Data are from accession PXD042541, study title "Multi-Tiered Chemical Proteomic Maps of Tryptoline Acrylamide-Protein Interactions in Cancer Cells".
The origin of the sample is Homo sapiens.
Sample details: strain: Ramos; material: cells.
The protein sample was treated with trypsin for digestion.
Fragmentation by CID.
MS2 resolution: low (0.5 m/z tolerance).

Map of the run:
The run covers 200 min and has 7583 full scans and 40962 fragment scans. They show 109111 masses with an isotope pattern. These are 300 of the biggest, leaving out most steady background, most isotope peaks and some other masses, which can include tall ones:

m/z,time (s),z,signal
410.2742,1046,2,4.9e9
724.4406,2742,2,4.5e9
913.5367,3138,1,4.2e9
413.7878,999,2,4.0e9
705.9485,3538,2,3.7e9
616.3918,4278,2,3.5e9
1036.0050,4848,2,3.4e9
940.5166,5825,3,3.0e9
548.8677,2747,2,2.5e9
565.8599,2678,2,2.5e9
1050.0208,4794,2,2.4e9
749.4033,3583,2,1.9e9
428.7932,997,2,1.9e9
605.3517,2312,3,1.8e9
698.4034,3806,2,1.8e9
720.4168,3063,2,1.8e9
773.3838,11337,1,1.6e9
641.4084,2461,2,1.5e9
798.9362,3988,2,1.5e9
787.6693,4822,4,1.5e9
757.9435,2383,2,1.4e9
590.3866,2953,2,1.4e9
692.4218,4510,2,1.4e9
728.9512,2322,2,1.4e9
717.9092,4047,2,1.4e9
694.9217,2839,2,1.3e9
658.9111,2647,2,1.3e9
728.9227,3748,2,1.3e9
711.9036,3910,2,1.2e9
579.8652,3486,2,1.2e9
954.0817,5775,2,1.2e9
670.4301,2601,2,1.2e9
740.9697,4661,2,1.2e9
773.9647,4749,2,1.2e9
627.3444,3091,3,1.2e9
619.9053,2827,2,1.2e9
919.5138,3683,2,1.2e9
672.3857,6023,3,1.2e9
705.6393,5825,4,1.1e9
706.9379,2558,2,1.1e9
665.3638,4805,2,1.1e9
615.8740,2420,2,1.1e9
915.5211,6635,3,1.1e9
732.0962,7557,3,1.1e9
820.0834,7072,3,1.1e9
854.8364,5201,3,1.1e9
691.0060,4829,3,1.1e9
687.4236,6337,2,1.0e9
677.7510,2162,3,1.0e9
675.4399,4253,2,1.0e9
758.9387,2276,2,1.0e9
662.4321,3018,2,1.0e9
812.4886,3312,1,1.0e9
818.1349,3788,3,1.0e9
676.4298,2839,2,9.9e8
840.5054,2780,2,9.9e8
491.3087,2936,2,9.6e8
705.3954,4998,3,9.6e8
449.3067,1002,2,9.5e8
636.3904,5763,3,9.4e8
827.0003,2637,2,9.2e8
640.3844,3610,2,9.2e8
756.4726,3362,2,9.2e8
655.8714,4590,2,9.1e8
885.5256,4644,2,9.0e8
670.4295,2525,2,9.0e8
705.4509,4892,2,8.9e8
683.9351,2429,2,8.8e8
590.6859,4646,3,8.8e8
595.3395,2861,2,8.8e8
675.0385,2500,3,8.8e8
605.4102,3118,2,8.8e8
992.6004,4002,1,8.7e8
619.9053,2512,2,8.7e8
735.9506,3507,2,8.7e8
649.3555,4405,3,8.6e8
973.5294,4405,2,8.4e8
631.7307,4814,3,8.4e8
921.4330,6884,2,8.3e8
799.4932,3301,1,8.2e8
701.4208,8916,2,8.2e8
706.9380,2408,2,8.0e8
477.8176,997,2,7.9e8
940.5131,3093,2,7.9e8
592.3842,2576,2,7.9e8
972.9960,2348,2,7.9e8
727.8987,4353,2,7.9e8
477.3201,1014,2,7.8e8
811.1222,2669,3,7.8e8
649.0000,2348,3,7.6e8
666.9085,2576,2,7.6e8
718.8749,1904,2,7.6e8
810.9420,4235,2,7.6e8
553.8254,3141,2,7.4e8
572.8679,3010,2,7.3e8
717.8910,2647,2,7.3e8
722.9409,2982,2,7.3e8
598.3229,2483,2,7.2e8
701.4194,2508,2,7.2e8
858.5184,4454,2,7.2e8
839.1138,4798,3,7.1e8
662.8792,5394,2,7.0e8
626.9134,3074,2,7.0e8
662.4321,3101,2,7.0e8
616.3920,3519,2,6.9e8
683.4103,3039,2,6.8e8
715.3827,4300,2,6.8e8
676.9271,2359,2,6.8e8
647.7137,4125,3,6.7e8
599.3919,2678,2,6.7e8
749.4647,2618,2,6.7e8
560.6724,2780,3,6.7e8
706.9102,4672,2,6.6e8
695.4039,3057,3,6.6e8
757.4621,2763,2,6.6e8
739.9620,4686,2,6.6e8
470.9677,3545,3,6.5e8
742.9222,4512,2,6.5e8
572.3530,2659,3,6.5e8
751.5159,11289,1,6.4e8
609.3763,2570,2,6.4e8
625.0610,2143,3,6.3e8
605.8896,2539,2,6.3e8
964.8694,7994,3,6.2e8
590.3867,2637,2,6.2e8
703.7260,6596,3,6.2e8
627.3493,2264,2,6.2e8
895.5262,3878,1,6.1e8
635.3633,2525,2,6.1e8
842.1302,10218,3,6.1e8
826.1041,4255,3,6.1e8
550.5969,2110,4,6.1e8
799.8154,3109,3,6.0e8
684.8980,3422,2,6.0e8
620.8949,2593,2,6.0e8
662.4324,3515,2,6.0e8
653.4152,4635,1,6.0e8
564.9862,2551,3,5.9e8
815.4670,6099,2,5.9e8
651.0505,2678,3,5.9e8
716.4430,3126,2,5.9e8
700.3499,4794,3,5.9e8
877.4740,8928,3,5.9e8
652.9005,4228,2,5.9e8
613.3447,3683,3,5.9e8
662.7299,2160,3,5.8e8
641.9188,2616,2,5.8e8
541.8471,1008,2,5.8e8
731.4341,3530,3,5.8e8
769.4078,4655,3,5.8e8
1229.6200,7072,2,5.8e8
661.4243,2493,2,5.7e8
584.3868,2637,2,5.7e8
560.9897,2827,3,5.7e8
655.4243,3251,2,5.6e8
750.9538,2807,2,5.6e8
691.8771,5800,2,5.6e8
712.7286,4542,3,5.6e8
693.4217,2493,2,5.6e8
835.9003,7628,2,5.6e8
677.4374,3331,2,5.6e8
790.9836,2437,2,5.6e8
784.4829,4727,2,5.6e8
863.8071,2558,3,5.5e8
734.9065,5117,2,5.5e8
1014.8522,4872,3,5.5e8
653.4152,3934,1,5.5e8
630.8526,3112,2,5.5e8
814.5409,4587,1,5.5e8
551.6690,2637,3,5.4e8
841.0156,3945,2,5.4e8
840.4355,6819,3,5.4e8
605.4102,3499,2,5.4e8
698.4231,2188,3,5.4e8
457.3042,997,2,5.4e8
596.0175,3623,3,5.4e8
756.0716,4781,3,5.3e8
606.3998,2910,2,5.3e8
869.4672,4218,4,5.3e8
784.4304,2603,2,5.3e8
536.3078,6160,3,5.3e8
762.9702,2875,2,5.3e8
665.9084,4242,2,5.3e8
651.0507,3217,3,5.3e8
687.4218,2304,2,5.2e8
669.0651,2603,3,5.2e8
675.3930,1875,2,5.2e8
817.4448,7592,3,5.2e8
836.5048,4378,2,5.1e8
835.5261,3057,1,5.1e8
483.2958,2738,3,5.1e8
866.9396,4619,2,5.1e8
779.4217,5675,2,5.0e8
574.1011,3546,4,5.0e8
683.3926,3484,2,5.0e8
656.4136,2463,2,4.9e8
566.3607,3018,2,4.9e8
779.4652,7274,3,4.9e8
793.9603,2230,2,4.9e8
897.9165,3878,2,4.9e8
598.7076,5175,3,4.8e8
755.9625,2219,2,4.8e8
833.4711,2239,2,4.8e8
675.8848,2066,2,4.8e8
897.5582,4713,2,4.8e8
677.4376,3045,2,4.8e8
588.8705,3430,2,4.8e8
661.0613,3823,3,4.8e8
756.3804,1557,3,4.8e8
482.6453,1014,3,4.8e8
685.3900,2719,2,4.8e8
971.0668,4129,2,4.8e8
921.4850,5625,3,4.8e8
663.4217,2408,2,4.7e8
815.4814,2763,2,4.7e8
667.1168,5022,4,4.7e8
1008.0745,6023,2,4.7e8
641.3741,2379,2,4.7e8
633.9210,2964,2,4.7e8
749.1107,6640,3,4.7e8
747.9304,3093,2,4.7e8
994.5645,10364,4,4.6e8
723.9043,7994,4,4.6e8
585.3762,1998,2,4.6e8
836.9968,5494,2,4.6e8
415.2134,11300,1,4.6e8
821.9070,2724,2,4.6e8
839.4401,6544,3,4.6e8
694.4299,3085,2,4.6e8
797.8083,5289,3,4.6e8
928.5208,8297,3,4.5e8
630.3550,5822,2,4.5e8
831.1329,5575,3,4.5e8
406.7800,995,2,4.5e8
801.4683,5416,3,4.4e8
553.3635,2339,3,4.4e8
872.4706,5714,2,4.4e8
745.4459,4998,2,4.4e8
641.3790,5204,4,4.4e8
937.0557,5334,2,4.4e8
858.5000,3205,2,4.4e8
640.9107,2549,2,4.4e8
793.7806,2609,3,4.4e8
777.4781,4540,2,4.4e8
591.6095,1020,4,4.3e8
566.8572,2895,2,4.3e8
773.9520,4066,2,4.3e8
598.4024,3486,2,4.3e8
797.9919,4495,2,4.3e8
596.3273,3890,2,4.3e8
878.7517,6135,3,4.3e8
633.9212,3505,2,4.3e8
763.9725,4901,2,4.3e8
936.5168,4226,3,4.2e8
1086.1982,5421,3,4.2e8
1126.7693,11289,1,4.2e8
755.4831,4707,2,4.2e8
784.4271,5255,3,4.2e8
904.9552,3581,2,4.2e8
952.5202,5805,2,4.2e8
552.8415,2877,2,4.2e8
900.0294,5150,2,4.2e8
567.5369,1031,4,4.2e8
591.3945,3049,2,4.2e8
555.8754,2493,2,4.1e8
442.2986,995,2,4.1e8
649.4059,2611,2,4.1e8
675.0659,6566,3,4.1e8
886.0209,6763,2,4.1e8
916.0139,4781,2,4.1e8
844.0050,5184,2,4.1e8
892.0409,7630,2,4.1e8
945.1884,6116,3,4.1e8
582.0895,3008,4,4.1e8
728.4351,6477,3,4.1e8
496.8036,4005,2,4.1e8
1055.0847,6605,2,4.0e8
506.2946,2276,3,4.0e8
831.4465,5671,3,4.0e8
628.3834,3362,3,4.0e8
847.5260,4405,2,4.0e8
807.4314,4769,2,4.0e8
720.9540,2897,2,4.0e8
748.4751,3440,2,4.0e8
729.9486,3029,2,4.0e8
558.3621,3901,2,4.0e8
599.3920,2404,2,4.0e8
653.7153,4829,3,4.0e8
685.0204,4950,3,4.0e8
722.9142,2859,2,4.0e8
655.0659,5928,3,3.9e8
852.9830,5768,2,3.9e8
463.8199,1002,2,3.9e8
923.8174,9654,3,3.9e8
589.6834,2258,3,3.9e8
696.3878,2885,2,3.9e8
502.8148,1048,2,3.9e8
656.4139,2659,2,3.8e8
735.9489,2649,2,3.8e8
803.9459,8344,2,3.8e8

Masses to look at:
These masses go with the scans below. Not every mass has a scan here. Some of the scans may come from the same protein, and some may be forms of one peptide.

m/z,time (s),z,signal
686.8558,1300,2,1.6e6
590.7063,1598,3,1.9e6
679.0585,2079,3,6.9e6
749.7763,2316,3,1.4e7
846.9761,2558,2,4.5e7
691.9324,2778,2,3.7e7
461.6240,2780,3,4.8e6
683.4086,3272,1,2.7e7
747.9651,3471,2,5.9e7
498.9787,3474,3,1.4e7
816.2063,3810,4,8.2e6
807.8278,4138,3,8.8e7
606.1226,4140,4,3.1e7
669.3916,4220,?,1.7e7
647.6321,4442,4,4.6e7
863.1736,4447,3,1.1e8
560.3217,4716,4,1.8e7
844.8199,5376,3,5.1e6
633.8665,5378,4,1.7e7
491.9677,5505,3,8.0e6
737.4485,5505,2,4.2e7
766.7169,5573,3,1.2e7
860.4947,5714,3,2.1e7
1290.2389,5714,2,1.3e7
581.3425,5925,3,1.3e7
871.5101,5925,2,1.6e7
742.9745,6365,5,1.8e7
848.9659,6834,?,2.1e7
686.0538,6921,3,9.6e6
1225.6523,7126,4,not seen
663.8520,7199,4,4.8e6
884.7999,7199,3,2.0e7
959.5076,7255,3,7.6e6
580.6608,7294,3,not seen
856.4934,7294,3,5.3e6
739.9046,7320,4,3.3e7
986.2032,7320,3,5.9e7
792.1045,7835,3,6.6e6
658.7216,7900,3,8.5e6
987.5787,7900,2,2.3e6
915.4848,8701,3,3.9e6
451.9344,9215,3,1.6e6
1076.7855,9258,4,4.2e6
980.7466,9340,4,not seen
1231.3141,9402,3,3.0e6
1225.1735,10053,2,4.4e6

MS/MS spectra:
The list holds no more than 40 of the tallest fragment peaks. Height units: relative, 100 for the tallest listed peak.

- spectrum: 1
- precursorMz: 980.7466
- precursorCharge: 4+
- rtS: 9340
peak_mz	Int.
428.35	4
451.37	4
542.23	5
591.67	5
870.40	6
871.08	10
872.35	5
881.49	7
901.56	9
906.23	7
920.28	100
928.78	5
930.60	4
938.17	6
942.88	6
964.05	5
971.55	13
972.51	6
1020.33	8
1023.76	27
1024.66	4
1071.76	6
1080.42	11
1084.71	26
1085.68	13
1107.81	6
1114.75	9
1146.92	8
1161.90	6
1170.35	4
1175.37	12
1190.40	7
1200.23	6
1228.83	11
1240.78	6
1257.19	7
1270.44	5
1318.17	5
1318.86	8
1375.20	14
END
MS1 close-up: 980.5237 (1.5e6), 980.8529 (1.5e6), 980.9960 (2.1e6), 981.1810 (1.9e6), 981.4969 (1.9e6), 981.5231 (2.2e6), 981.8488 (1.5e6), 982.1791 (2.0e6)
Ranked matches:
* [+304.2071]-DSITC[+57.0215]LTC[+57.0215]QGTGYIPTEQVNELVALIPHSDQR	0.60
* [+304.2071]-EAESC[+57.0215]DC[+57.0215]LQGFQLTHSLGGGTGSGMGTLLISK[+304.2071]	0.15
Another sequence also explains some of the peaks.
Matched peaks under the best match: 1023.76 (y18^2+), 1080.42 (y19^2+), 1190.40 (y21^2+), 881.49 (b5), 1240.78 (y22^2+)

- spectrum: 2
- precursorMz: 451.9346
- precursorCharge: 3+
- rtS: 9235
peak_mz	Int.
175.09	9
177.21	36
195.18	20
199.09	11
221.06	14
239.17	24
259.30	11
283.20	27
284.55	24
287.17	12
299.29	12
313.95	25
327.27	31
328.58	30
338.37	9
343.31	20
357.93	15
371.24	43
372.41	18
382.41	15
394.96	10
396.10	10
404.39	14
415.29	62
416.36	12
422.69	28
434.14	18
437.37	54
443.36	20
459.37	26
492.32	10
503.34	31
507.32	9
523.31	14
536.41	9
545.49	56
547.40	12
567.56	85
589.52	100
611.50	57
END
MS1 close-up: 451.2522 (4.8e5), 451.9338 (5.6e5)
Ranked matches: unassigned

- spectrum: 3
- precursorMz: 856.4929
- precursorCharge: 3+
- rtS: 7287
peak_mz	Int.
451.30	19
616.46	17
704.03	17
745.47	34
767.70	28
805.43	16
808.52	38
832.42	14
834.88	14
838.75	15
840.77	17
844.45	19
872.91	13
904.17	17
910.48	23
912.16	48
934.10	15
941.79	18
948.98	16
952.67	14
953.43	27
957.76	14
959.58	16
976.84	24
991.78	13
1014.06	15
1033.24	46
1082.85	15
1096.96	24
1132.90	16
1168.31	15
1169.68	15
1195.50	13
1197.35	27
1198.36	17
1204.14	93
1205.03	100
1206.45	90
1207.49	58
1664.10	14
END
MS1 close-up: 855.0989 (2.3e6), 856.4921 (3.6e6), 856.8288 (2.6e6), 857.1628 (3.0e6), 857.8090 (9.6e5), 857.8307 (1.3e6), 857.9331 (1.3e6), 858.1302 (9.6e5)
Ranked matches:
* [+304.2071]-ALSTQVEELK[+304.2071]DELVTQR	0.99
Matched peaks: 912.16 (b11^2+), 1033.24 (b13^2+), 745.47 (y6), 767.70 (y10^2+), 1197.35 (b16^2+), 976.84 (b12^2+), 1096.96 (y16^2+), 616.46 (y5), 805.43 (b5), 1082.85 (b14^2+), 832.42 (y11^2+), 1664.10 (y11), 872.91 (y12-H2O^2+)

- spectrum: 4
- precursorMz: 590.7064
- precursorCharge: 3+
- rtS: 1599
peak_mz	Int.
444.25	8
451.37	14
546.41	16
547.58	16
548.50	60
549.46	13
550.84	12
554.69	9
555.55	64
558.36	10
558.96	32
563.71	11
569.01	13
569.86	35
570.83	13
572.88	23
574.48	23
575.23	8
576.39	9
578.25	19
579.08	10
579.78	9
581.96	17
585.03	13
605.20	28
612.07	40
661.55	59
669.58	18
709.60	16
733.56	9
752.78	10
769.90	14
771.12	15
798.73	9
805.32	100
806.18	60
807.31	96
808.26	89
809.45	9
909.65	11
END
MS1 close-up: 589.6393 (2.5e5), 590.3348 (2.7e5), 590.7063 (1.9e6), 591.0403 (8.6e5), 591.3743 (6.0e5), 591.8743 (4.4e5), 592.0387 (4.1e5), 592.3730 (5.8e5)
Ranked matches:
* [+304.2071]-QIDK[+304.2071]EPK[+304.2071]	0.99
Matched peaks: 555.55 (y4^2+), 548.50 (y2), 661.55 (b3), 612.07 (b5^2+), 669.58 (y6^2+), 546.41 (b2), 451.37 (y1), 549.46 (y2 13C), 585.03 (prec-H2O^3+)

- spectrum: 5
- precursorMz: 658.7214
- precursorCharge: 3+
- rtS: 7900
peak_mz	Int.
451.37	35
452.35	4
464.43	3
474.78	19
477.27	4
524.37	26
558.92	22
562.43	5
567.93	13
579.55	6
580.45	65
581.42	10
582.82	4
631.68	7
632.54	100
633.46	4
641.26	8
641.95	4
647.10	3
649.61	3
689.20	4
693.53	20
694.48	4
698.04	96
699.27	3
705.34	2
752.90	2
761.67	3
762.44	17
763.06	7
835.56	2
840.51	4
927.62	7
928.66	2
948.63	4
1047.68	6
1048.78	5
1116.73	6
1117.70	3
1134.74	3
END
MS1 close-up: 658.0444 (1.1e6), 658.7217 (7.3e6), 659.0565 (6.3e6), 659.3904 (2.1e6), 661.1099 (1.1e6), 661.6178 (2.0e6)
Ranked matches:
* [+304.2071]-SISENIVSFIEK[+304.2071]	0.99
Matched peaks: 632.54 (b9-H2O^2+), 698.04 (b10^2+), 580.45 (y2), 451.37 (y1), 524.37 (b7^2+), 558.92 (b8-H2O^2+), 693.53 (y3), 474.78 (b6^2+), 762.44 (b11^2+), 567.93 (b8^2+), 581.42 (y2 13C), 641.26 (b9^2+), 927.62 (y5), 1047.68 (b7), 1116.73 (b8-H2O), 562.43 (y2-H2O), 1048.78 (b7 13C), 948.63 (b6), 694.48 (y3 13C), 452.35 (y1 13C), 840.51 (y4), 464.43 (y5^2+), 1134.74 (b8), 835.56 (b5), 928.66 (y5 13C)

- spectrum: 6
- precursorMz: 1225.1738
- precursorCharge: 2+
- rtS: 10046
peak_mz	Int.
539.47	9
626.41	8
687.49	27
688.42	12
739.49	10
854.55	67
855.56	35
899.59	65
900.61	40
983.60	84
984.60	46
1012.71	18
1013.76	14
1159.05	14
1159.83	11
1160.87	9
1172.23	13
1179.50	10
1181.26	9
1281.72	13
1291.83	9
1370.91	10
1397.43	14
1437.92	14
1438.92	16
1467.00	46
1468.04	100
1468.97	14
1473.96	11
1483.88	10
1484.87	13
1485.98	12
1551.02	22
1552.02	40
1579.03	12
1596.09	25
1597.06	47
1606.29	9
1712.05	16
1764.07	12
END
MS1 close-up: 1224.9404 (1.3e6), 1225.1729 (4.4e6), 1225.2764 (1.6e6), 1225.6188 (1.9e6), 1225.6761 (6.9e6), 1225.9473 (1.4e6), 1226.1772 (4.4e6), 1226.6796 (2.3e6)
Ranked matches:
* [+304.2071]-SFSLDEPPLFIPDNIATIR	0.99
Matched peaks: 983.60 (b6), 854.55 (b5), 899.59 (y8), 1467.00 (y13), 984.60 (b6 13C), 900.61 (y8 13C), 855.56 (b5 13C), 687.49 (y6), 1596.09 (y14), 1551.02 (b11), 1012.71 (y9), 1013.76 (y9 13C), 1437.92 (b10), 1579.03 (y14-NH3), 688.42 (y6 13C), 739.49 (b4), 539.47 (b2), 626.41 (b3)

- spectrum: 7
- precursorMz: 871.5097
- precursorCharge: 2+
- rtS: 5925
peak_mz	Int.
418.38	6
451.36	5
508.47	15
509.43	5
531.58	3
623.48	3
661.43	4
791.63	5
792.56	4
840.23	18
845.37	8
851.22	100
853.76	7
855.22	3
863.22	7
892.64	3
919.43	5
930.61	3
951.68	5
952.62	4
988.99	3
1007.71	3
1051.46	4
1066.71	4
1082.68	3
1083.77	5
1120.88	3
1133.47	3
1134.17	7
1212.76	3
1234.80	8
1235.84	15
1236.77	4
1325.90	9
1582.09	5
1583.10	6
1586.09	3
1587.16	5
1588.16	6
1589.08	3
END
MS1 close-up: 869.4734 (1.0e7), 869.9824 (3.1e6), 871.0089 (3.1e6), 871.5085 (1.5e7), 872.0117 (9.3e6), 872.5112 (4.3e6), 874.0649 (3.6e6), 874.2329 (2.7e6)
Ranked matches:
* [+304.2071]-ILEMTNIDGK[+304.2071]	0.99
Matched peaks: 508.47 (y2), 1234.80 (b8), 418.38 (b1), 451.36 (y1), 791.63 (b4), 509.43 (y2 13C), 951.68 (y6), 623.48 (y3), 531.58 (b2), 892.64 (b5), 1082.68 (y7)

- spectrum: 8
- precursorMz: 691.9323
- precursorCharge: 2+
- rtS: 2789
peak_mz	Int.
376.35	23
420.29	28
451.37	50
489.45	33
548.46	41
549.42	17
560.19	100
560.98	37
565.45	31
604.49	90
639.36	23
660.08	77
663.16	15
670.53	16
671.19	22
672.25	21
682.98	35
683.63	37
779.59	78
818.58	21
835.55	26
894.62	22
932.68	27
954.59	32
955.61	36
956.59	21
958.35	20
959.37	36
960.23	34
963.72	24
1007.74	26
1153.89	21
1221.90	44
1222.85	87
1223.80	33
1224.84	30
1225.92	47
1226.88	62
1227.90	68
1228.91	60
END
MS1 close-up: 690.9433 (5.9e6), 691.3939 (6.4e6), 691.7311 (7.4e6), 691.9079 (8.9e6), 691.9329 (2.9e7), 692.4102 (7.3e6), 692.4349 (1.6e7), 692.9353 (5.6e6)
Ranked matches:
* [+304.2071]-ALDTLNK[+304.2071]	0.98
Matched peaks: 604.49 (b3), 779.59 (y4), 451.37 (y1), 682.98 (prec-H2O^2+), 489.45 (b2), 565.45 (y2), 932.68 (b6), 1007.74 (y6), 376.35 (b1), 894.62 (y5), 818.58 (b5)

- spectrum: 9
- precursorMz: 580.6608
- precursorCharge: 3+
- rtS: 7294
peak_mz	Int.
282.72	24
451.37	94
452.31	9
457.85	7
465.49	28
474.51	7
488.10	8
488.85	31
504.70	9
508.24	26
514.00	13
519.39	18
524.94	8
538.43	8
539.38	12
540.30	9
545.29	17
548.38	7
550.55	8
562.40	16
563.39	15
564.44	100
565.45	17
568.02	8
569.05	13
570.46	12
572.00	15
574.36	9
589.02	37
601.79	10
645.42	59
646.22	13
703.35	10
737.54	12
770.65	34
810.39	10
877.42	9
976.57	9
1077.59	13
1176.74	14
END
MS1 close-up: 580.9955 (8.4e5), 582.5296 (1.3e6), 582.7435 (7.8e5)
Ranked matches:
* SLPEYLENMVIK[+304.2071]	0.80
Matched peaks: 564.44 (y2), 451.37 (y1), 645.42 (b11^2+ or y3-H2O), 589.02 (b10^2+), 770.65 (y10^2+), 282.72 (y2^2+), 519.39 (y6^2+), 565.45 (y2 13C), 562.40 (a5), 1176.74 (b10), 1077.59 (b9), 539.38 (b9^2+), 703.35 (b6), 452.31 (y1 13C)

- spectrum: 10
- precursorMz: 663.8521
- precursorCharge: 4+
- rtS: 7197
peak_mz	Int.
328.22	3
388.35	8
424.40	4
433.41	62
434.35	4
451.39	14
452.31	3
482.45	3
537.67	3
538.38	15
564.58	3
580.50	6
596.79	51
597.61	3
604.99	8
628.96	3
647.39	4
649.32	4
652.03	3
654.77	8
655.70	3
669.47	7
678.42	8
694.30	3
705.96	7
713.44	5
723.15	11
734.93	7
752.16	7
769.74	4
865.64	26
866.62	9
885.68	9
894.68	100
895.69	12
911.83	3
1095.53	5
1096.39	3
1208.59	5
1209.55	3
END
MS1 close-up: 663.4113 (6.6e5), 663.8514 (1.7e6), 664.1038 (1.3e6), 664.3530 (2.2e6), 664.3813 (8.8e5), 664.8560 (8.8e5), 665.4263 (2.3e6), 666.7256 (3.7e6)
Ranked matches:
* DGIDDESYEAIFK[+304.2071]PVMSK[+304.2071]	0.99
Matched peaks: 894.68 (b13^2+), 433.41 (y1-H2O or y5^2+), 865.64 (y5), 538.38 (y2), 451.39 (y1), 723.15 (y7^2+), 885.68 (b13-H2O^2+), 866.62 (y5 13C), 678.42 (b12^2+), 604.99 (b11^2+), 669.47 (y3), 1095.53 (b10), 1208.59 (b11), 452.31 (y1 13C), 1096.39 (b10 13C), 1209.55 (b11 13C)

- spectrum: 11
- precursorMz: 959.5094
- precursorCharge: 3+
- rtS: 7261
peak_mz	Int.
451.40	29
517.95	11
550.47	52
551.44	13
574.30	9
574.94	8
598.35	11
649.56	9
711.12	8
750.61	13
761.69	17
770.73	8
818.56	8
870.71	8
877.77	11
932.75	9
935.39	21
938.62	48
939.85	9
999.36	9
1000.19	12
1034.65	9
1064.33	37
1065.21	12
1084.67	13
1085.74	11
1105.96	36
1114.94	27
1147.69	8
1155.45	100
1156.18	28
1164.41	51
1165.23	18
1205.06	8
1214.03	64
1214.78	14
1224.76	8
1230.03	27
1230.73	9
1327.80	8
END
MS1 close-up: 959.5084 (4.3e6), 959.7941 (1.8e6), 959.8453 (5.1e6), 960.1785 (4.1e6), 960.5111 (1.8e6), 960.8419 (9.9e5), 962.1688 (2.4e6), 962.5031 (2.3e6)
Ranked matches:
* [+304.2071]-WFHFNDSTVTLTDEETVVK[+304.2071]	0.99
Matched peaks: 1214.03 (b18^2+), 550.47 (y2), 1164.41 (b17^2+), 1064.33 (b15^2+), 451.40 (y1), 1114.94 (b16^2+), 935.39 (b13^2+), 761.69 (b10-H2O^2+), 551.44 (y2 13C), 750.61 (y4), 877.77 (b12^2+), 649.56 (y3), 999.36 (b14^2+), 770.73 (b10^2+), 1224.76 (y8)

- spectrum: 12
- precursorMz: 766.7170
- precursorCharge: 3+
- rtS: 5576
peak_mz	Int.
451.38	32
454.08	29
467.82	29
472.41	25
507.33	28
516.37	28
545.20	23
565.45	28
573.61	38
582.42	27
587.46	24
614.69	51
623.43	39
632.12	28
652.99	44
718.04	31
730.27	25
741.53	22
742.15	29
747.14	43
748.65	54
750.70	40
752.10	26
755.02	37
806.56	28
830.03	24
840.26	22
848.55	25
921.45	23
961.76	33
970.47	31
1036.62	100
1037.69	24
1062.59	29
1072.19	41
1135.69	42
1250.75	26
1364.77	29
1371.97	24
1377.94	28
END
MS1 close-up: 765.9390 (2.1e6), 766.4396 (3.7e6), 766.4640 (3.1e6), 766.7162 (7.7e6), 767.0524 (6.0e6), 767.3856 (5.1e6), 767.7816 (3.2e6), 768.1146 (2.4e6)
Ranked matches:
* SK[+304.2071]NNWNDVDDFNWLAR	0.98
Matched peaks: 1036.62 (y8), 748.65 (b4), 747.14 (b10^2+), 1135.69 (y9), 961.76 (b13-H2O^2+), 970.47 (b13^2+), 467.82 (b5^2+), 1364.77 (y11), 1062.59 (b15^2+), 1377.94 (b9), 806.56 (y6), 632.12 (b8^2+), 582.42 (b7^2+), 1250.75 (y10), 1037.69 (y8 13C), 921.45 (y7)

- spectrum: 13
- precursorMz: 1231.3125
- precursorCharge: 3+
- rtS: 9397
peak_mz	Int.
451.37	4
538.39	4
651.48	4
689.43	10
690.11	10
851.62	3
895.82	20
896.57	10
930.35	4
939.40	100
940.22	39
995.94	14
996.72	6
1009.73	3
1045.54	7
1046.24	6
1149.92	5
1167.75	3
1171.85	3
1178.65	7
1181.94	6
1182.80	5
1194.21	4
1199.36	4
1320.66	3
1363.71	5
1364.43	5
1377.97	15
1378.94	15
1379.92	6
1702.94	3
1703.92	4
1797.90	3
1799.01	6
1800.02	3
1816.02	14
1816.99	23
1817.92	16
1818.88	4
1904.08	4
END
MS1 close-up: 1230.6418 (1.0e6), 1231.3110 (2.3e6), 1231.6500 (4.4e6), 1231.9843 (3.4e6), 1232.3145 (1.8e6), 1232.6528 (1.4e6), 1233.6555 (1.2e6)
Ranked matches:
* YSLNTDSSVSYIDSAVISPDTVPLGTGTSILSK[+304.2071]	0.90
Matched peaks: 939.40 (y16^2+), 895.82 (y15^2+), 1377.97 (y11), 1378.94 (y11 13C), 995.94 (y17^2+), 1816.02 (b17), 689.43 (y11^2+), 1045.54 (y18^2+), 1181.94 (y21^2+), 1799.01 (b17-NH3), 1363.71 (y24^2+), 651.48 (y3), 930.35 (y16-H2O^2+), 538.39 (y2), 451.37 (y1), 1800.02 (b17-NH3 13C), 1797.90 (b17-H2O), 1009.73 (y7), 1167.75 (y9), 851.62 (y5), 1702.94 (b16)

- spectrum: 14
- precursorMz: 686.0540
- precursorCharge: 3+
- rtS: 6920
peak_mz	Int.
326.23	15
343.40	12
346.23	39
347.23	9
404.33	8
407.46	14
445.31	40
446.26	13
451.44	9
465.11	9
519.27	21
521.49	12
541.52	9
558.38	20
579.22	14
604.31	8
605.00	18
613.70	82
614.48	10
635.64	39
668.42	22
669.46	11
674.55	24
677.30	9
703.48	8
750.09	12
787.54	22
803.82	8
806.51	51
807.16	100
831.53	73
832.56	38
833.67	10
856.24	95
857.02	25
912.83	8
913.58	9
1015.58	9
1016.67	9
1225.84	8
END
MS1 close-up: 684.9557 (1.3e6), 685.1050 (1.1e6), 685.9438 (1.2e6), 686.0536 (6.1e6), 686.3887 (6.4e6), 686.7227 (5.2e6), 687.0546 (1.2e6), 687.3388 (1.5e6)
Ranked matches:
* [+304.2071]-VDPSQPIDLTQLVNGR	0.99
Matched peaks: 856.24 (b13^2+), 613.70 (y11^2+), 831.53 (b5), 806.51 (b12^2+), 445.31 (y4), 346.23 (y3), 635.64 (b9^2+), 832.56 (b5 13C), 668.42 (y6-H2O or y12-H2O^2+), 787.54 (y7), 519.27 (b2), 558.38 (y5), 579.22 (b8^2+), 446.26 (y4 13C), 750.09 (b11^2+), 521.49 (b7^2+), 677.30 (y12^2+ or b10-H2O^2+), 1015.58 (y9), 404.33 (b1), 1225.84 (y11), 703.48 (b4), 604.31 (y11-H2O^2+), 912.83 (b14^2+)

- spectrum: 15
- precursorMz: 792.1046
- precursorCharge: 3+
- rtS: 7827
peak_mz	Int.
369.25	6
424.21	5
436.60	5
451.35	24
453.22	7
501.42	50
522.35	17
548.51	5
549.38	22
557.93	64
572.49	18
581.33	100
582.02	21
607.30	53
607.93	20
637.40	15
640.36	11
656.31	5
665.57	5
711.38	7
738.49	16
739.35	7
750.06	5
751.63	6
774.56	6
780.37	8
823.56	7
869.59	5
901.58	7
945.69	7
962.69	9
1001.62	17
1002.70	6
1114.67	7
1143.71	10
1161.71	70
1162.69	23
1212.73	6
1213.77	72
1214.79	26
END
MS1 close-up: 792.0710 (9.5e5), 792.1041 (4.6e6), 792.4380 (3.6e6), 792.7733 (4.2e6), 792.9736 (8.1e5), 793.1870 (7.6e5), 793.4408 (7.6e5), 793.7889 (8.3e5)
Ranked matches:
* [+304.2071]-MLPPEELVPYYTDAK[+304.2071]	0.99
Matched peaks: 581.33 (y7^2+), 1213.77 (b8), 1161.71 (y7), 557.93 (b7^2+), 607.30 (b8^2+), 501.42 (b6^2+), 1214.79 (b8 13C), 451.35 (y1), 1162.69 (y7 13C), 549.38 (b2), 572.49 (y7-H2O^2+), 522.35 (y2), 1001.62 (b6), 738.49 (y4), 637.40 (y3), 962.69 (b14^2+), 1114.67 (b7), 739.35 (y4 13C), 901.58 (y5), 1002.70 (b6 13C), 869.59 (b12^2+)

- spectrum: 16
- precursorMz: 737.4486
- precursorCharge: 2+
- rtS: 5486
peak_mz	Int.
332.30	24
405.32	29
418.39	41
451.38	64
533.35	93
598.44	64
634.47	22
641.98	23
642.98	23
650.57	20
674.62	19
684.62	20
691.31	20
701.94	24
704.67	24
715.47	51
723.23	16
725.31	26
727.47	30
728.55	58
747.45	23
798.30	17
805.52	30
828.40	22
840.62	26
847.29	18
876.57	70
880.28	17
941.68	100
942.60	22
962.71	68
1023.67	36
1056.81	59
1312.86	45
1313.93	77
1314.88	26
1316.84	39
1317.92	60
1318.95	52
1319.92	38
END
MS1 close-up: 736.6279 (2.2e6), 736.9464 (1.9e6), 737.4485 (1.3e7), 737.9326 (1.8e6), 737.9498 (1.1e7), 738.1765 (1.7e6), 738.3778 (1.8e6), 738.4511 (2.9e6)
Ranked matches:
* [+304.2071]-LDTLEFK[+304.2071]	0.99
Matched peaks: 941.68 (y5), 533.35 (b2), 876.57 (b5), 451.38 (y1), 598.44 (y2), 1056.81 (y6), 728.55 (prec-H2O^2+), 418.39 (b1), 1023.67 (b6), 727.47 (y3), 840.62 (y4), 747.45 (b4), 634.47 (b3), 942.60 (y5 13C)

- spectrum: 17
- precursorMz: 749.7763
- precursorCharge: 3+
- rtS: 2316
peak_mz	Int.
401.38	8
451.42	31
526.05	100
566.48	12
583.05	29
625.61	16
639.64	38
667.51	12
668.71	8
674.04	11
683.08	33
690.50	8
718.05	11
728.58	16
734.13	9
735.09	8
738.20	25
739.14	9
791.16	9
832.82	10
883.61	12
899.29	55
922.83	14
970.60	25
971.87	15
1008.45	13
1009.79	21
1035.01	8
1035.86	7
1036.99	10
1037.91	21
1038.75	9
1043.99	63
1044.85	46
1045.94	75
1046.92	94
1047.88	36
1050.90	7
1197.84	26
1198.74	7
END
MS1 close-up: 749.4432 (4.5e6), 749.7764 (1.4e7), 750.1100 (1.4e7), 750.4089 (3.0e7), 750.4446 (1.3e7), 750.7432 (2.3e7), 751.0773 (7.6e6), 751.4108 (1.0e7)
Ranked matches:
* [+304.2071]-VK[+304.2071]VDNISESTDK[+304.2071]	0.99
Matched peaks: 526.05 (b4^2+), 899.29 (b11^2+), 639.64 (b6^2+), 683.08 (b7^2+), 451.42 (y1), 583.05 (b5^2+), 1197.84 (y8), 970.60 (y6), 922.83 (y11^2+), 566.48 (y2), 883.61 (y5), 667.51 (y3), 674.04 (b7-H2O^2+), 832.82 (b10-H2O^2+), 791.16 (b9^2+), 1198.74 (y8 13C), 1050.90 (b4)

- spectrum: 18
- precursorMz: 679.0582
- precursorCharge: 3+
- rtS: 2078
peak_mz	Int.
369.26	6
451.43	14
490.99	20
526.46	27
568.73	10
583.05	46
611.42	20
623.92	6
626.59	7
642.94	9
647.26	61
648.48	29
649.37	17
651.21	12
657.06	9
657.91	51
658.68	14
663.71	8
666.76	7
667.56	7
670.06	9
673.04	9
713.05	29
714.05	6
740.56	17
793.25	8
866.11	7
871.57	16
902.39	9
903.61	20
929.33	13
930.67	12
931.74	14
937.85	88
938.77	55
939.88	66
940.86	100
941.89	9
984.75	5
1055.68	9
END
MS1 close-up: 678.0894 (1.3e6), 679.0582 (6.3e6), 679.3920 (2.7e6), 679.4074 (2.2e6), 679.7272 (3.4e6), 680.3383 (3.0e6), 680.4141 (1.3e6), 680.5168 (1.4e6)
Ranked matches:
* [+304.2071]-K[+304.2071]NEALMEC[+57.0215]K[+304.2071]	0.99
Matched peaks: 583.05 (b5^2+), 713.05 (b7^2+), 526.46 (b4^2+), 490.99 (b3^2+), 611.42 (y2), 740.56 (y3), 871.57 (y4), 451.43 (y1), 1055.68 (y6), 793.25 (b8^2+), 369.26 (b1^2+), 984.75 (y5)

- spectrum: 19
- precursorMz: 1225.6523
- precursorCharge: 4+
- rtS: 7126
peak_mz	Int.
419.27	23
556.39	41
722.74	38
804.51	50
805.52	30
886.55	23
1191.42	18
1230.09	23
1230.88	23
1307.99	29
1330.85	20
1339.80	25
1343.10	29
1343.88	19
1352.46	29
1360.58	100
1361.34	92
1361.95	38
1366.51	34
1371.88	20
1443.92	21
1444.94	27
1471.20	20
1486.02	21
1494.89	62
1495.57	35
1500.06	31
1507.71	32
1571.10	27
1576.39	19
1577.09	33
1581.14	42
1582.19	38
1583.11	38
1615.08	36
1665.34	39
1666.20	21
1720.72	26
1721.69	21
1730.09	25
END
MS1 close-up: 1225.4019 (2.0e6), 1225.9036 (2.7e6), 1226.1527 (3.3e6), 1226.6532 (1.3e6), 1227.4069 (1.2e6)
Ranked matches:
* [+304.2071]-VAQNSPSVENIQTSQAEQAK[+304.2071]PLQEDILMQNIETVHPFR via the M+1 peak	0.50
Matched peaks: 1360.58 (b20^2+), 804.51 (b5), 556.39 (y4), 805.52 (b5 13C), 419.27 (y3), 1443.92 (b11), 1371.88 (y11), 1330.85 (b10), 1471.20 (y22^2+)

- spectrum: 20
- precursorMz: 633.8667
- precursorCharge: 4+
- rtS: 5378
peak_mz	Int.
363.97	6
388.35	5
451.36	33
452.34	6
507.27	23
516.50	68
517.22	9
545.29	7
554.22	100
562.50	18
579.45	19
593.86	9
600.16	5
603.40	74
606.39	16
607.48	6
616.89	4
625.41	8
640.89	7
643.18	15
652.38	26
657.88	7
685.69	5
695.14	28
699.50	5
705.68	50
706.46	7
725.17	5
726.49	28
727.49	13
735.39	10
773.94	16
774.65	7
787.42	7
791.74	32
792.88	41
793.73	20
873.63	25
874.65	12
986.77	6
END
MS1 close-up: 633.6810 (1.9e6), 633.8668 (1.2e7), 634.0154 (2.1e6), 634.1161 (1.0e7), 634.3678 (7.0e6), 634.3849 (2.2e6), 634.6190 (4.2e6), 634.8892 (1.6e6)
Ranked matches:
* [+304.2071]-DADEIK[+304.2071]EHLFFQK[+304.2071]	0.99
Matched peaks: 554.22 (b9^3+), 603.40 (b10^3+), 516.50 (b8^3+), 705.68 (b7^2+), 451.36 (y1), 726.49 (y3), 695.14 (b12^3+), 652.38 (b11^3+), 873.63 (y4), 579.45 (y2), 773.94 (b8^2+), 606.39 (b3), 643.18 (y10^3+), 727.49 (y3 13C), 874.65 (y4 13C), 735.39 (b4), 640.89 (b6^2+), 363.97 (y3^2+), 986.77 (y5), 452.34 (y1 13C), 607.48 (b3 13C)

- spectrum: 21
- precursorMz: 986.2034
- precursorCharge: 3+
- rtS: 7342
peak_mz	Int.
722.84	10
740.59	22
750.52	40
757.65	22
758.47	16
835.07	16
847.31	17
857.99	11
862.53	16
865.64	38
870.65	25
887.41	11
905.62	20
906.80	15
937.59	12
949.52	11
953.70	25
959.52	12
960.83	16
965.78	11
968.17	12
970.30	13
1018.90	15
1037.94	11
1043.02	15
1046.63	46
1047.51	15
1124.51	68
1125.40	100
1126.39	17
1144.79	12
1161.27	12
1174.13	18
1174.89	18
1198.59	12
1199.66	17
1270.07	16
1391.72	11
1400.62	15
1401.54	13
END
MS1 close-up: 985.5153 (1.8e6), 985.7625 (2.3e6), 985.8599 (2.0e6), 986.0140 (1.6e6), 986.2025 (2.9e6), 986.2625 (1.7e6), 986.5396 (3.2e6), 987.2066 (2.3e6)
Ranked matches:
* [+304.2071]-DGIDDESYEAIFK[+304.2071]PVMSK[+304.2071]	0.90
Matched peaks: 1046.63 (b13^2+), 750.52 (y4-H2O), 865.64 (y5), 1199.66 (b8), 1144.79 (b15^2+), 949.52 (b6)

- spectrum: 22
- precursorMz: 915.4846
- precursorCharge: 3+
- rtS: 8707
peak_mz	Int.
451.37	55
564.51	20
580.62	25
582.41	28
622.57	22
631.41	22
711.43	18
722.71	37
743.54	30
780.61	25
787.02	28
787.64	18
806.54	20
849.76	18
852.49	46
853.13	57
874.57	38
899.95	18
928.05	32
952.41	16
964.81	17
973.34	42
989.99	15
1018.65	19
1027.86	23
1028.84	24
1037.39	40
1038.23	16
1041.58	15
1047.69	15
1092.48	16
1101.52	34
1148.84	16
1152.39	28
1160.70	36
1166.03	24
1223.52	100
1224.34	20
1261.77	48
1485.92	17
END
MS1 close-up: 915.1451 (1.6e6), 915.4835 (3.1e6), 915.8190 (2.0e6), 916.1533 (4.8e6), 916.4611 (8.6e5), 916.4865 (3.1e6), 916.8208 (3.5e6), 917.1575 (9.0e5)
Ranked matches:
* WLDEQQQIMESLNVLHSELK[+304.2071]	0.99
Matched peaks: 1223.52 (y18^2+), 451.37 (y1), 852.49 (y12^2+), 973.34 (y14^2+), 1037.39 (y15^2+), 722.71 (y10^2+), 1101.52 (y16^2+), 787.02 (y11^2+), 780.61 (y4), 1166.03 (y17^2+), 622.57 (y8^2+), 564.51 (y2), 1041.58 (b8)

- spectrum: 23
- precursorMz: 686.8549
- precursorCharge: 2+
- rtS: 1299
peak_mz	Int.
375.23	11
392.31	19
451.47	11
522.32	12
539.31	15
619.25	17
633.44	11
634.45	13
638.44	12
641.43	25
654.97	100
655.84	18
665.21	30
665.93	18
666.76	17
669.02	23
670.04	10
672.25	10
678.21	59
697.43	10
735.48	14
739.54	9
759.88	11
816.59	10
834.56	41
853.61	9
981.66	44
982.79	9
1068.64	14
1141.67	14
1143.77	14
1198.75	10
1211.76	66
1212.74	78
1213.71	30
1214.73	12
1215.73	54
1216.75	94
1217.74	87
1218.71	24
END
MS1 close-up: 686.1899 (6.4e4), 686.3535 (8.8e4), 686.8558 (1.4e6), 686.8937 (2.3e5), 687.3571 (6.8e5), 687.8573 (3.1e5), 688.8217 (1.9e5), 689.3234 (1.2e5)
Ranked matches:
* [+304.2071]-SQNTVFC[+57.0215]GR	0.99
Matched peaks: 678.21 (prec-H2O^2+), 981.66 (b6 or y8), 834.56 (b5), 392.31 (y3 or b1), 539.31 (y4), 735.48 (b4), 1141.67 (b7), 634.45 (b3), 638.44 (y5), 522.32 (y4-NH3), 375.23 (y3-NH3), 816.59 (b5-H2O), 1198.75 (b8), 853.61 (y7), 739.54 (y6)

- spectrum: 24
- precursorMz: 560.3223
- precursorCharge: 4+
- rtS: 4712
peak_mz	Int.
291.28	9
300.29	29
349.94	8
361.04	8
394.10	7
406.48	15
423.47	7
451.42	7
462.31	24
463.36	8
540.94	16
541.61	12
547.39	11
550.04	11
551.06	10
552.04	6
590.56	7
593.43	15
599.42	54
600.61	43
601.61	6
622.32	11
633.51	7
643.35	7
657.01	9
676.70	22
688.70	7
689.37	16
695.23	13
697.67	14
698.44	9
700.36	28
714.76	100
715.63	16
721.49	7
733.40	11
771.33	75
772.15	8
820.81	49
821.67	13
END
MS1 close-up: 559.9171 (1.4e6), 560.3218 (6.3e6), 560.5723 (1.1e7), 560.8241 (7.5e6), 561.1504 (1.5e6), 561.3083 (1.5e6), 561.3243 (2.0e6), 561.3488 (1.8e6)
Ranked matches:
* [+304.2071]-LEAARPSAVLDLVHSAER	0.99
Matched peaks: 714.76 (b11^2+), 771.33 (b12^2+), 599.42 (y5), 820.81 (b13^2+), 300.29 (y5^2+), 462.31 (y4), 689.37 (b4), 406.48 (y7^2+), 697.67 (y13^2+), 622.32 (b15^3+), 547.39 (b2), 657.01 (b10^2+), 463.36 (y4 13C), 349.94 (y6^2+), 590.56 (a3), 423.47 (b5^2+)

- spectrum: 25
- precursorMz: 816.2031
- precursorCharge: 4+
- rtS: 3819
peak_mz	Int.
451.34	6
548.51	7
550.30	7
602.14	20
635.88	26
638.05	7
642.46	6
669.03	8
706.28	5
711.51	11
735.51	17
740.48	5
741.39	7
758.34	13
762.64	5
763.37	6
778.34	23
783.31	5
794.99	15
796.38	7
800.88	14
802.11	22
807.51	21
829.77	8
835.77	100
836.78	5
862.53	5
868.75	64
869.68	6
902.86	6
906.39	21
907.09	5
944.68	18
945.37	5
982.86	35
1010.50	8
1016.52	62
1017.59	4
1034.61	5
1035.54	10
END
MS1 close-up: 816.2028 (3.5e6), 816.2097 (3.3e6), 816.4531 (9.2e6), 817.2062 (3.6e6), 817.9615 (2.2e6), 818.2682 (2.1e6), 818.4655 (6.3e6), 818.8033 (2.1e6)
Ranked matches: none found

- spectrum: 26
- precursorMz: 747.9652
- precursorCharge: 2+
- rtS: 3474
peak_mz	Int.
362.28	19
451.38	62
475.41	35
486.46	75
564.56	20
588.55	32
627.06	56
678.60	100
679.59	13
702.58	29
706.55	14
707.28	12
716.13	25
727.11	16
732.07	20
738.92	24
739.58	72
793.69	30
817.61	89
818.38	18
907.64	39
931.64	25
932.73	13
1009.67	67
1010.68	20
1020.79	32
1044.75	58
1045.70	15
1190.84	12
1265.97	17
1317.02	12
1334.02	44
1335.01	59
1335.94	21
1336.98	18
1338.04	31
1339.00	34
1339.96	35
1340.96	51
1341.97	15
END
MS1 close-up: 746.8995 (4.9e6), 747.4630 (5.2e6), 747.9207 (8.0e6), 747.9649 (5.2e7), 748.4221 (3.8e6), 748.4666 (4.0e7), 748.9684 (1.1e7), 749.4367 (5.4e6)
Ranked matches:
* [+304.2071]-GILNDNIK[+304.2071]	0.99
Matched peaks: 678.60 (y3), 817.61 (b5), 451.38 (y1), 1044.75 (b7), 907.64 (y5), 475.41 (b2), 588.55 (b3), 1020.79 (y6), 793.69 (y4), 702.58 (b4), 931.64 (b6), 738.92 (prec-H2O^2+), 564.56 (y2), 362.28 (b1), 1045.70 (b7 13C), 679.59 (y3 13C), 932.73 (b6 13C)

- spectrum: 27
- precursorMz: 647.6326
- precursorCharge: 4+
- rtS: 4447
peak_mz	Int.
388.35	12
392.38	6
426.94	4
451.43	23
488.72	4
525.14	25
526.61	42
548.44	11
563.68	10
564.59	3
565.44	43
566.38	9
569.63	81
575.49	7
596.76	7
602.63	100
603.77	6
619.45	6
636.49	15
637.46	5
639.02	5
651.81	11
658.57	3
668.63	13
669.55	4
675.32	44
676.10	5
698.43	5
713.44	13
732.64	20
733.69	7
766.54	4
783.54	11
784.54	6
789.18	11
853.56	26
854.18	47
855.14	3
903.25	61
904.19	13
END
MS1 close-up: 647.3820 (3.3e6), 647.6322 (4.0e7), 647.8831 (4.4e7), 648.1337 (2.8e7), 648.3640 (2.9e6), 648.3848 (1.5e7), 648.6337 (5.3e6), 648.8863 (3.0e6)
Ranked matches:
* [+304.2071]-DK[+304.2071]PVTGEQIEVFANK[+304.2071]	0.99
Matched peaks: 903.25 (b11^2+), 565.44 (y2), 853.56 (b10^2+), 525.14 (b4^2+), 451.43 (y1), 732.64 (b8^2+), 636.49 (y3), 668.63 (b7^2+), 789.18 (b9^2+), 548.44 (y2-NH3), 783.54 (y4), 566.38 (y2 13C), 575.49 (b5^2+), 619.45 (y3-NH3), 784.54 (y4 13C), 637.46 (y3 13C), 766.54 (y4-NH3), 426.94 (b2^2+)

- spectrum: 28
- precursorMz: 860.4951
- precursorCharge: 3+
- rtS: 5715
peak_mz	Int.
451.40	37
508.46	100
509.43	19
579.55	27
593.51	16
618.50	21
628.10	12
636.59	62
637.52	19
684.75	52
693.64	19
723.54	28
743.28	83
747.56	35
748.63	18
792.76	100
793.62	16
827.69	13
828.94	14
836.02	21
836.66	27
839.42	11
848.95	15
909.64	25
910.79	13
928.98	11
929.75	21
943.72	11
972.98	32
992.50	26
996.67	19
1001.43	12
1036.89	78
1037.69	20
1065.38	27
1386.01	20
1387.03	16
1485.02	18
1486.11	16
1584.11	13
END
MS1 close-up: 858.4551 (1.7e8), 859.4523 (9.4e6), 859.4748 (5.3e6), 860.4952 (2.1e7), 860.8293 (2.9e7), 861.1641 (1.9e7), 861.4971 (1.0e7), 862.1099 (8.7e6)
Ranked matches:
* [+304.2071]-SLIEPVNQSIVVSGESGAGK[+304.2071]	0.99
Matched peaks: 508.46 (y2), 792.76 (b12^2+), 743.28 (b11^2+), 1036.89 (b18^2+), 636.59 (y4), 684.75 (b10-H2O^2+), 451.40 (y1), 747.56 (b4), 972.98 (b16^2+), 723.54 (y5), 1065.38 (b19^2+), 579.55 (y3), 909.64 (y7), 618.50 (b3), 836.02 (b13^2+), 1386.01 (b10), 996.67 (y8), 509.43 (y2 13C), 637.52 (y4 13C), 693.64 (b10^2+), 1485.02 (b11), 748.63 (b4 13C), 593.51 (b8^2+), 1486.11 (b11 13C), 1387.03 (b10 13C), 910.79 (y7 13C), 1584.11 (b12), 1001.43 (b17^2+), 928.98 (b15^2+), 943.72 (b6)

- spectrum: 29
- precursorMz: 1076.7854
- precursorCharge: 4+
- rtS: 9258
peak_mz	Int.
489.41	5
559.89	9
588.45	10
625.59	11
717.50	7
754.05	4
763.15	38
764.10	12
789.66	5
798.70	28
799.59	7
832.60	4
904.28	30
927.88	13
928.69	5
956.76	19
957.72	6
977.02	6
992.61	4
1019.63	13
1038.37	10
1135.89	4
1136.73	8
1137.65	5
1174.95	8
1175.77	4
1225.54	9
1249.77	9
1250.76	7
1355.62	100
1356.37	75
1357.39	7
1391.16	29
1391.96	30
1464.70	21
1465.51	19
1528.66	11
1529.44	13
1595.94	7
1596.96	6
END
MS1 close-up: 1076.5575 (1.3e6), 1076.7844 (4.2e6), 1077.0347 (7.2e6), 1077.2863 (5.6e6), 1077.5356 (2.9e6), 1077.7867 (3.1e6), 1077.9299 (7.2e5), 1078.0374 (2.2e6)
Ranked matches:
* [+304.2071]-AIVEDC[+57.0215]SGIQFAPYTWSYPEIDK[+304.2071]DFESSGLDR	0.90
Matched peaks: 1355.62 (y20^2+), 763.15 (b11^2+ or y7), 1391.16 (y21^2+), 798.70 (b12^2+), 1464.70 (y22^2+), 956.76 (y14^2+), 927.88 (y21^3+), 1019.63 (y23^3+), 1528.66 (y23^2+), 625.59 (b9^2+), 588.45 (b3), 1038.37 (y15^2+), 1249.77 (b9), 1225.54 (y18^2+), 1136.73 (b8), 1174.95 (y17^2+), 1595.94 (b12), 717.50 (b4), 1250.76 (b9 13C), 1596.96 (b12 13C), 489.41 (b2), 1137.65 (b8 13C), 832.60 (b5), 992.61 (b6)

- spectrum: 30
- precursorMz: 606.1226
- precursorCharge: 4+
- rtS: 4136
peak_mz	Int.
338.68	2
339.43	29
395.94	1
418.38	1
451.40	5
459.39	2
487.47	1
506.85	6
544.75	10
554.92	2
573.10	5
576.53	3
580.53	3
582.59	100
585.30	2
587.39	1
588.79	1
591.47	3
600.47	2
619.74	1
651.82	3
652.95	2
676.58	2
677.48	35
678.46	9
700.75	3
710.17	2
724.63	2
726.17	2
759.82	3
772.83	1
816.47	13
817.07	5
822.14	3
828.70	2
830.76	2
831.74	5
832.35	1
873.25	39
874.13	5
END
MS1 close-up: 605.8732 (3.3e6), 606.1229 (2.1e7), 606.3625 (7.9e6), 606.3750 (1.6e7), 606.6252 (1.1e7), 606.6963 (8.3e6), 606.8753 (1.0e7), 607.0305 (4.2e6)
Ranked matches:
* [+304.2071]-IK[+304.2071]EEPVNVNIPEK[+304.2071]	0.99
Matched peaks: 873.25 (b10^2+), 677.48 (y3), 339.43 (y3^2+), 816.47 (b9^2+), 678.46 (y3 13C), 451.40 (y1), 580.53 (y2), 759.82 (b8^2+), 710.17 (b7^2+)

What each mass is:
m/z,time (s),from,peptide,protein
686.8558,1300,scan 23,[+304.2071]-SQNTVFC[+57.0215]GR,THOC1
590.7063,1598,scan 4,[+304.2071]-QIDK[+304.2071]EPK[+304.2071],PHF3
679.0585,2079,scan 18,[+304.2071]-K[+304.2071]NEALMEC[+57.0215]K[+304.2071],PHF3
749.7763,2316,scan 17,[+304.2071]-VK[+304.2071]VDNISESTDK[+304.2071],PHF3
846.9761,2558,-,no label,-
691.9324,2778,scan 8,[+304.2071]-ALDTLNK[+304.2071],CDC27 (or a close relative)
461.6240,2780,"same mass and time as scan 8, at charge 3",[+304.2071]-ALDTLNK[+304.2071],CDC27 (or a close relative)
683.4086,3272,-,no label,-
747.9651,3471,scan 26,[+304.2071]-GILNDNIK[+304.2071],RSBN1L
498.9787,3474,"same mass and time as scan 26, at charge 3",[+304.2071]-GILNDNIK[+304.2071],RSBN1L
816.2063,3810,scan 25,no label,-
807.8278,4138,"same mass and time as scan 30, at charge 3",[+304.2071]-IK[+304.2071]EEPVNVNIPEK[+304.2071],RSBN1L
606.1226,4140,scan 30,[+304.2071]-IK[+304.2071]EEPVNVNIPEK[+304.2071],RSBN1L
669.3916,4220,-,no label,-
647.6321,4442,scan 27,[+304.2071]-DK[+304.2071]PVTGEQIEVFANK[+304.2071],THOC1
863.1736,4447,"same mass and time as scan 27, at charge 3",[+304.2071]-DK[+304.2071]PVTGEQIEVFANK[+304.2071],THOC1
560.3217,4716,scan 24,[+304.2071]-LEAARPSAVLDLVHSAER,CTU1
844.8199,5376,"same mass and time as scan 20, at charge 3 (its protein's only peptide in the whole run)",[+304.2071]-DADEIK[+304.2071]EHLFFQK[+304.2071],RPS6KA5 (rests on one peptide)
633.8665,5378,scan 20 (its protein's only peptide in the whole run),[+304.2071]-DADEIK[+304.2071]EHLFFQK[+304.2071],RPS6KA5 (rests on one peptide)
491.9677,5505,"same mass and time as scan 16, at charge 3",[+304.2071]-LDTLEFK[+304.2071],RSBN1L
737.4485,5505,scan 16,[+304.2071]-LDTLEFK[+304.2071],RSBN1L
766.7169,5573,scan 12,SK[+304.2071]NNWNDVDDFNWLAR,TBCC
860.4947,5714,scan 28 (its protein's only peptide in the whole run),[+304.2071]-SLIEPVNQSIVVSGESGAGK[+304.2071],MYO19 (rests on one peptide)
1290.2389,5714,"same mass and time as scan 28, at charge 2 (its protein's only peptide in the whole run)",[+304.2071]-SLIEPVNQSIVVSGESGAGK[+304.2071],MYO19 (rests on one peptide)
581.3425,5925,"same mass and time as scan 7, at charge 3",[+304.2071]-ILEMTNIDGK[+304.2071],TLR10
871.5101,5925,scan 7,[+304.2071]-ILEMTNIDGK[+304.2071],TLR10
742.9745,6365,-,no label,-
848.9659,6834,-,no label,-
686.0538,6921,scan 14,[+304.2071]-VDPSQPIDLTQLVNGR,MRPL15
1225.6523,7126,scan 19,[+304.2071]-VAQNSPSVENIQTSQAEQAK[+304.2071]PLQEDILMQNIETVHPFR via the M+1 peak (uncertain),"PHF3, if the peptide is right"
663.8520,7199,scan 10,DGIDDESYEAIFK[+304.2071]PVMSK[+304.2071],HDAC1
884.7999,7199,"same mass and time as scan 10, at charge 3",DGIDDESYEAIFK[+304.2071]PVMSK[+304.2071],HDAC1
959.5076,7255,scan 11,[+304.2071]-WFHFNDSTVTLTDEETVVK[+304.2071],USP3
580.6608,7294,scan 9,SLPEYLENMVIK[+304.2071] (uncertain),"THOC1, if the peptide is right"
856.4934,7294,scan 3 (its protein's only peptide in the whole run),[+304.2071]-ALSTQVEELK[+304.2071]DELVTQR,CCDC186 (rests on one peptide)
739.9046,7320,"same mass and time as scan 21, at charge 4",[+304.2071]-DGIDDESYEAIFK[+304.2071]PVMSK[+304.2071],HDAC1
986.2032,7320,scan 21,[+304.2071]-DGIDDESYEAIFK[+304.2071]PVMSK[+304.2071],HDAC1
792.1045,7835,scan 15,[+304.2071]-MLPPEELVPYYTDAK[+304.2071],MRPL15
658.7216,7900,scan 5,[+304.2071]-SISENIVSFIEK[+304.2071],TLR10
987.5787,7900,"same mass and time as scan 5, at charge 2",[+304.2071]-SISENIVSFIEK[+304.2071],TLR10
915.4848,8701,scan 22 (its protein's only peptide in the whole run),WLDEQQQIMESLNVLHSELK[+304.2071],CENPK (rests on one peptide)
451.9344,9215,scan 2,no label,-
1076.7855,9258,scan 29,[+304.2071]-AIVEDC[+57.0215]SGIQFAPYTWSYPEIDK[+304.2071]DFESSGLDR,TBCC
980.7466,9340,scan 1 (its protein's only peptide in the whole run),[+304.2071]-DSITC[+57.0215]LTC[+57.0215]QGTGYIPTEQVNELVALIPHSDQR (uncertain),"TMEM106C, if the peptide is right (rests on one peptide)"
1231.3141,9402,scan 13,YSLNTDSSVSYIDSAVISPDTVPLGTGTSILSK[+304.2071],CDC27
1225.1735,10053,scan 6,[+304.2071]-SFSLDEPPLFIPDNIATIR,PHF3

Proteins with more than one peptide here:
- Scans 4, 6, 17 and 18: 4 peptides of PHD finger protein 3 (PHF3, Q92576). These scans cover residues 269-277, 551-557, 680-698 and 1525-1536 of its 2039 residues. Scan 19 may belong here too.
- Scans 5 and 7: 2 peptides of Toll-like receptor 10 (TLR10, Q9BXR5). These scans cover residues 216-225 and 677-688 of its 811 residues.
- Scans 8 and 13: 2 peptides of Cell division cycle protein 27 homolog (CDC27, P30260). These scans cover residues 224-256 and 688-694 of its 824 residues. 1 of the peptides could also come from a close relative.
- Scans 12 and 29: 2 peptides of Tubulin-specific chaperone C (TBCC, Q15814). These scans cover residues 279-326 of its 346 residues.
- Scans 14 and 15: 2 peptides of Large ribosomal subunit protein uL15m (MRPL15, Q9P015). These scans cover residues 110-125 and 204-218 of its 296 residues.
- Scans 16, 26 and 30: 3 peptides of Lysine-specific demethylase RSBN1L (RSBN1L, Q6PCB5). These scans cover residues 294-301, 340-346 and 762-774 of its 846 residues.
- Scans 23 and 27: 2 peptides of THO complex subunit 1 (THOC1, Q96FV9). These scans cover residues 150-158 and 566-580 of its 657 residues. Scan 9 may belong here too.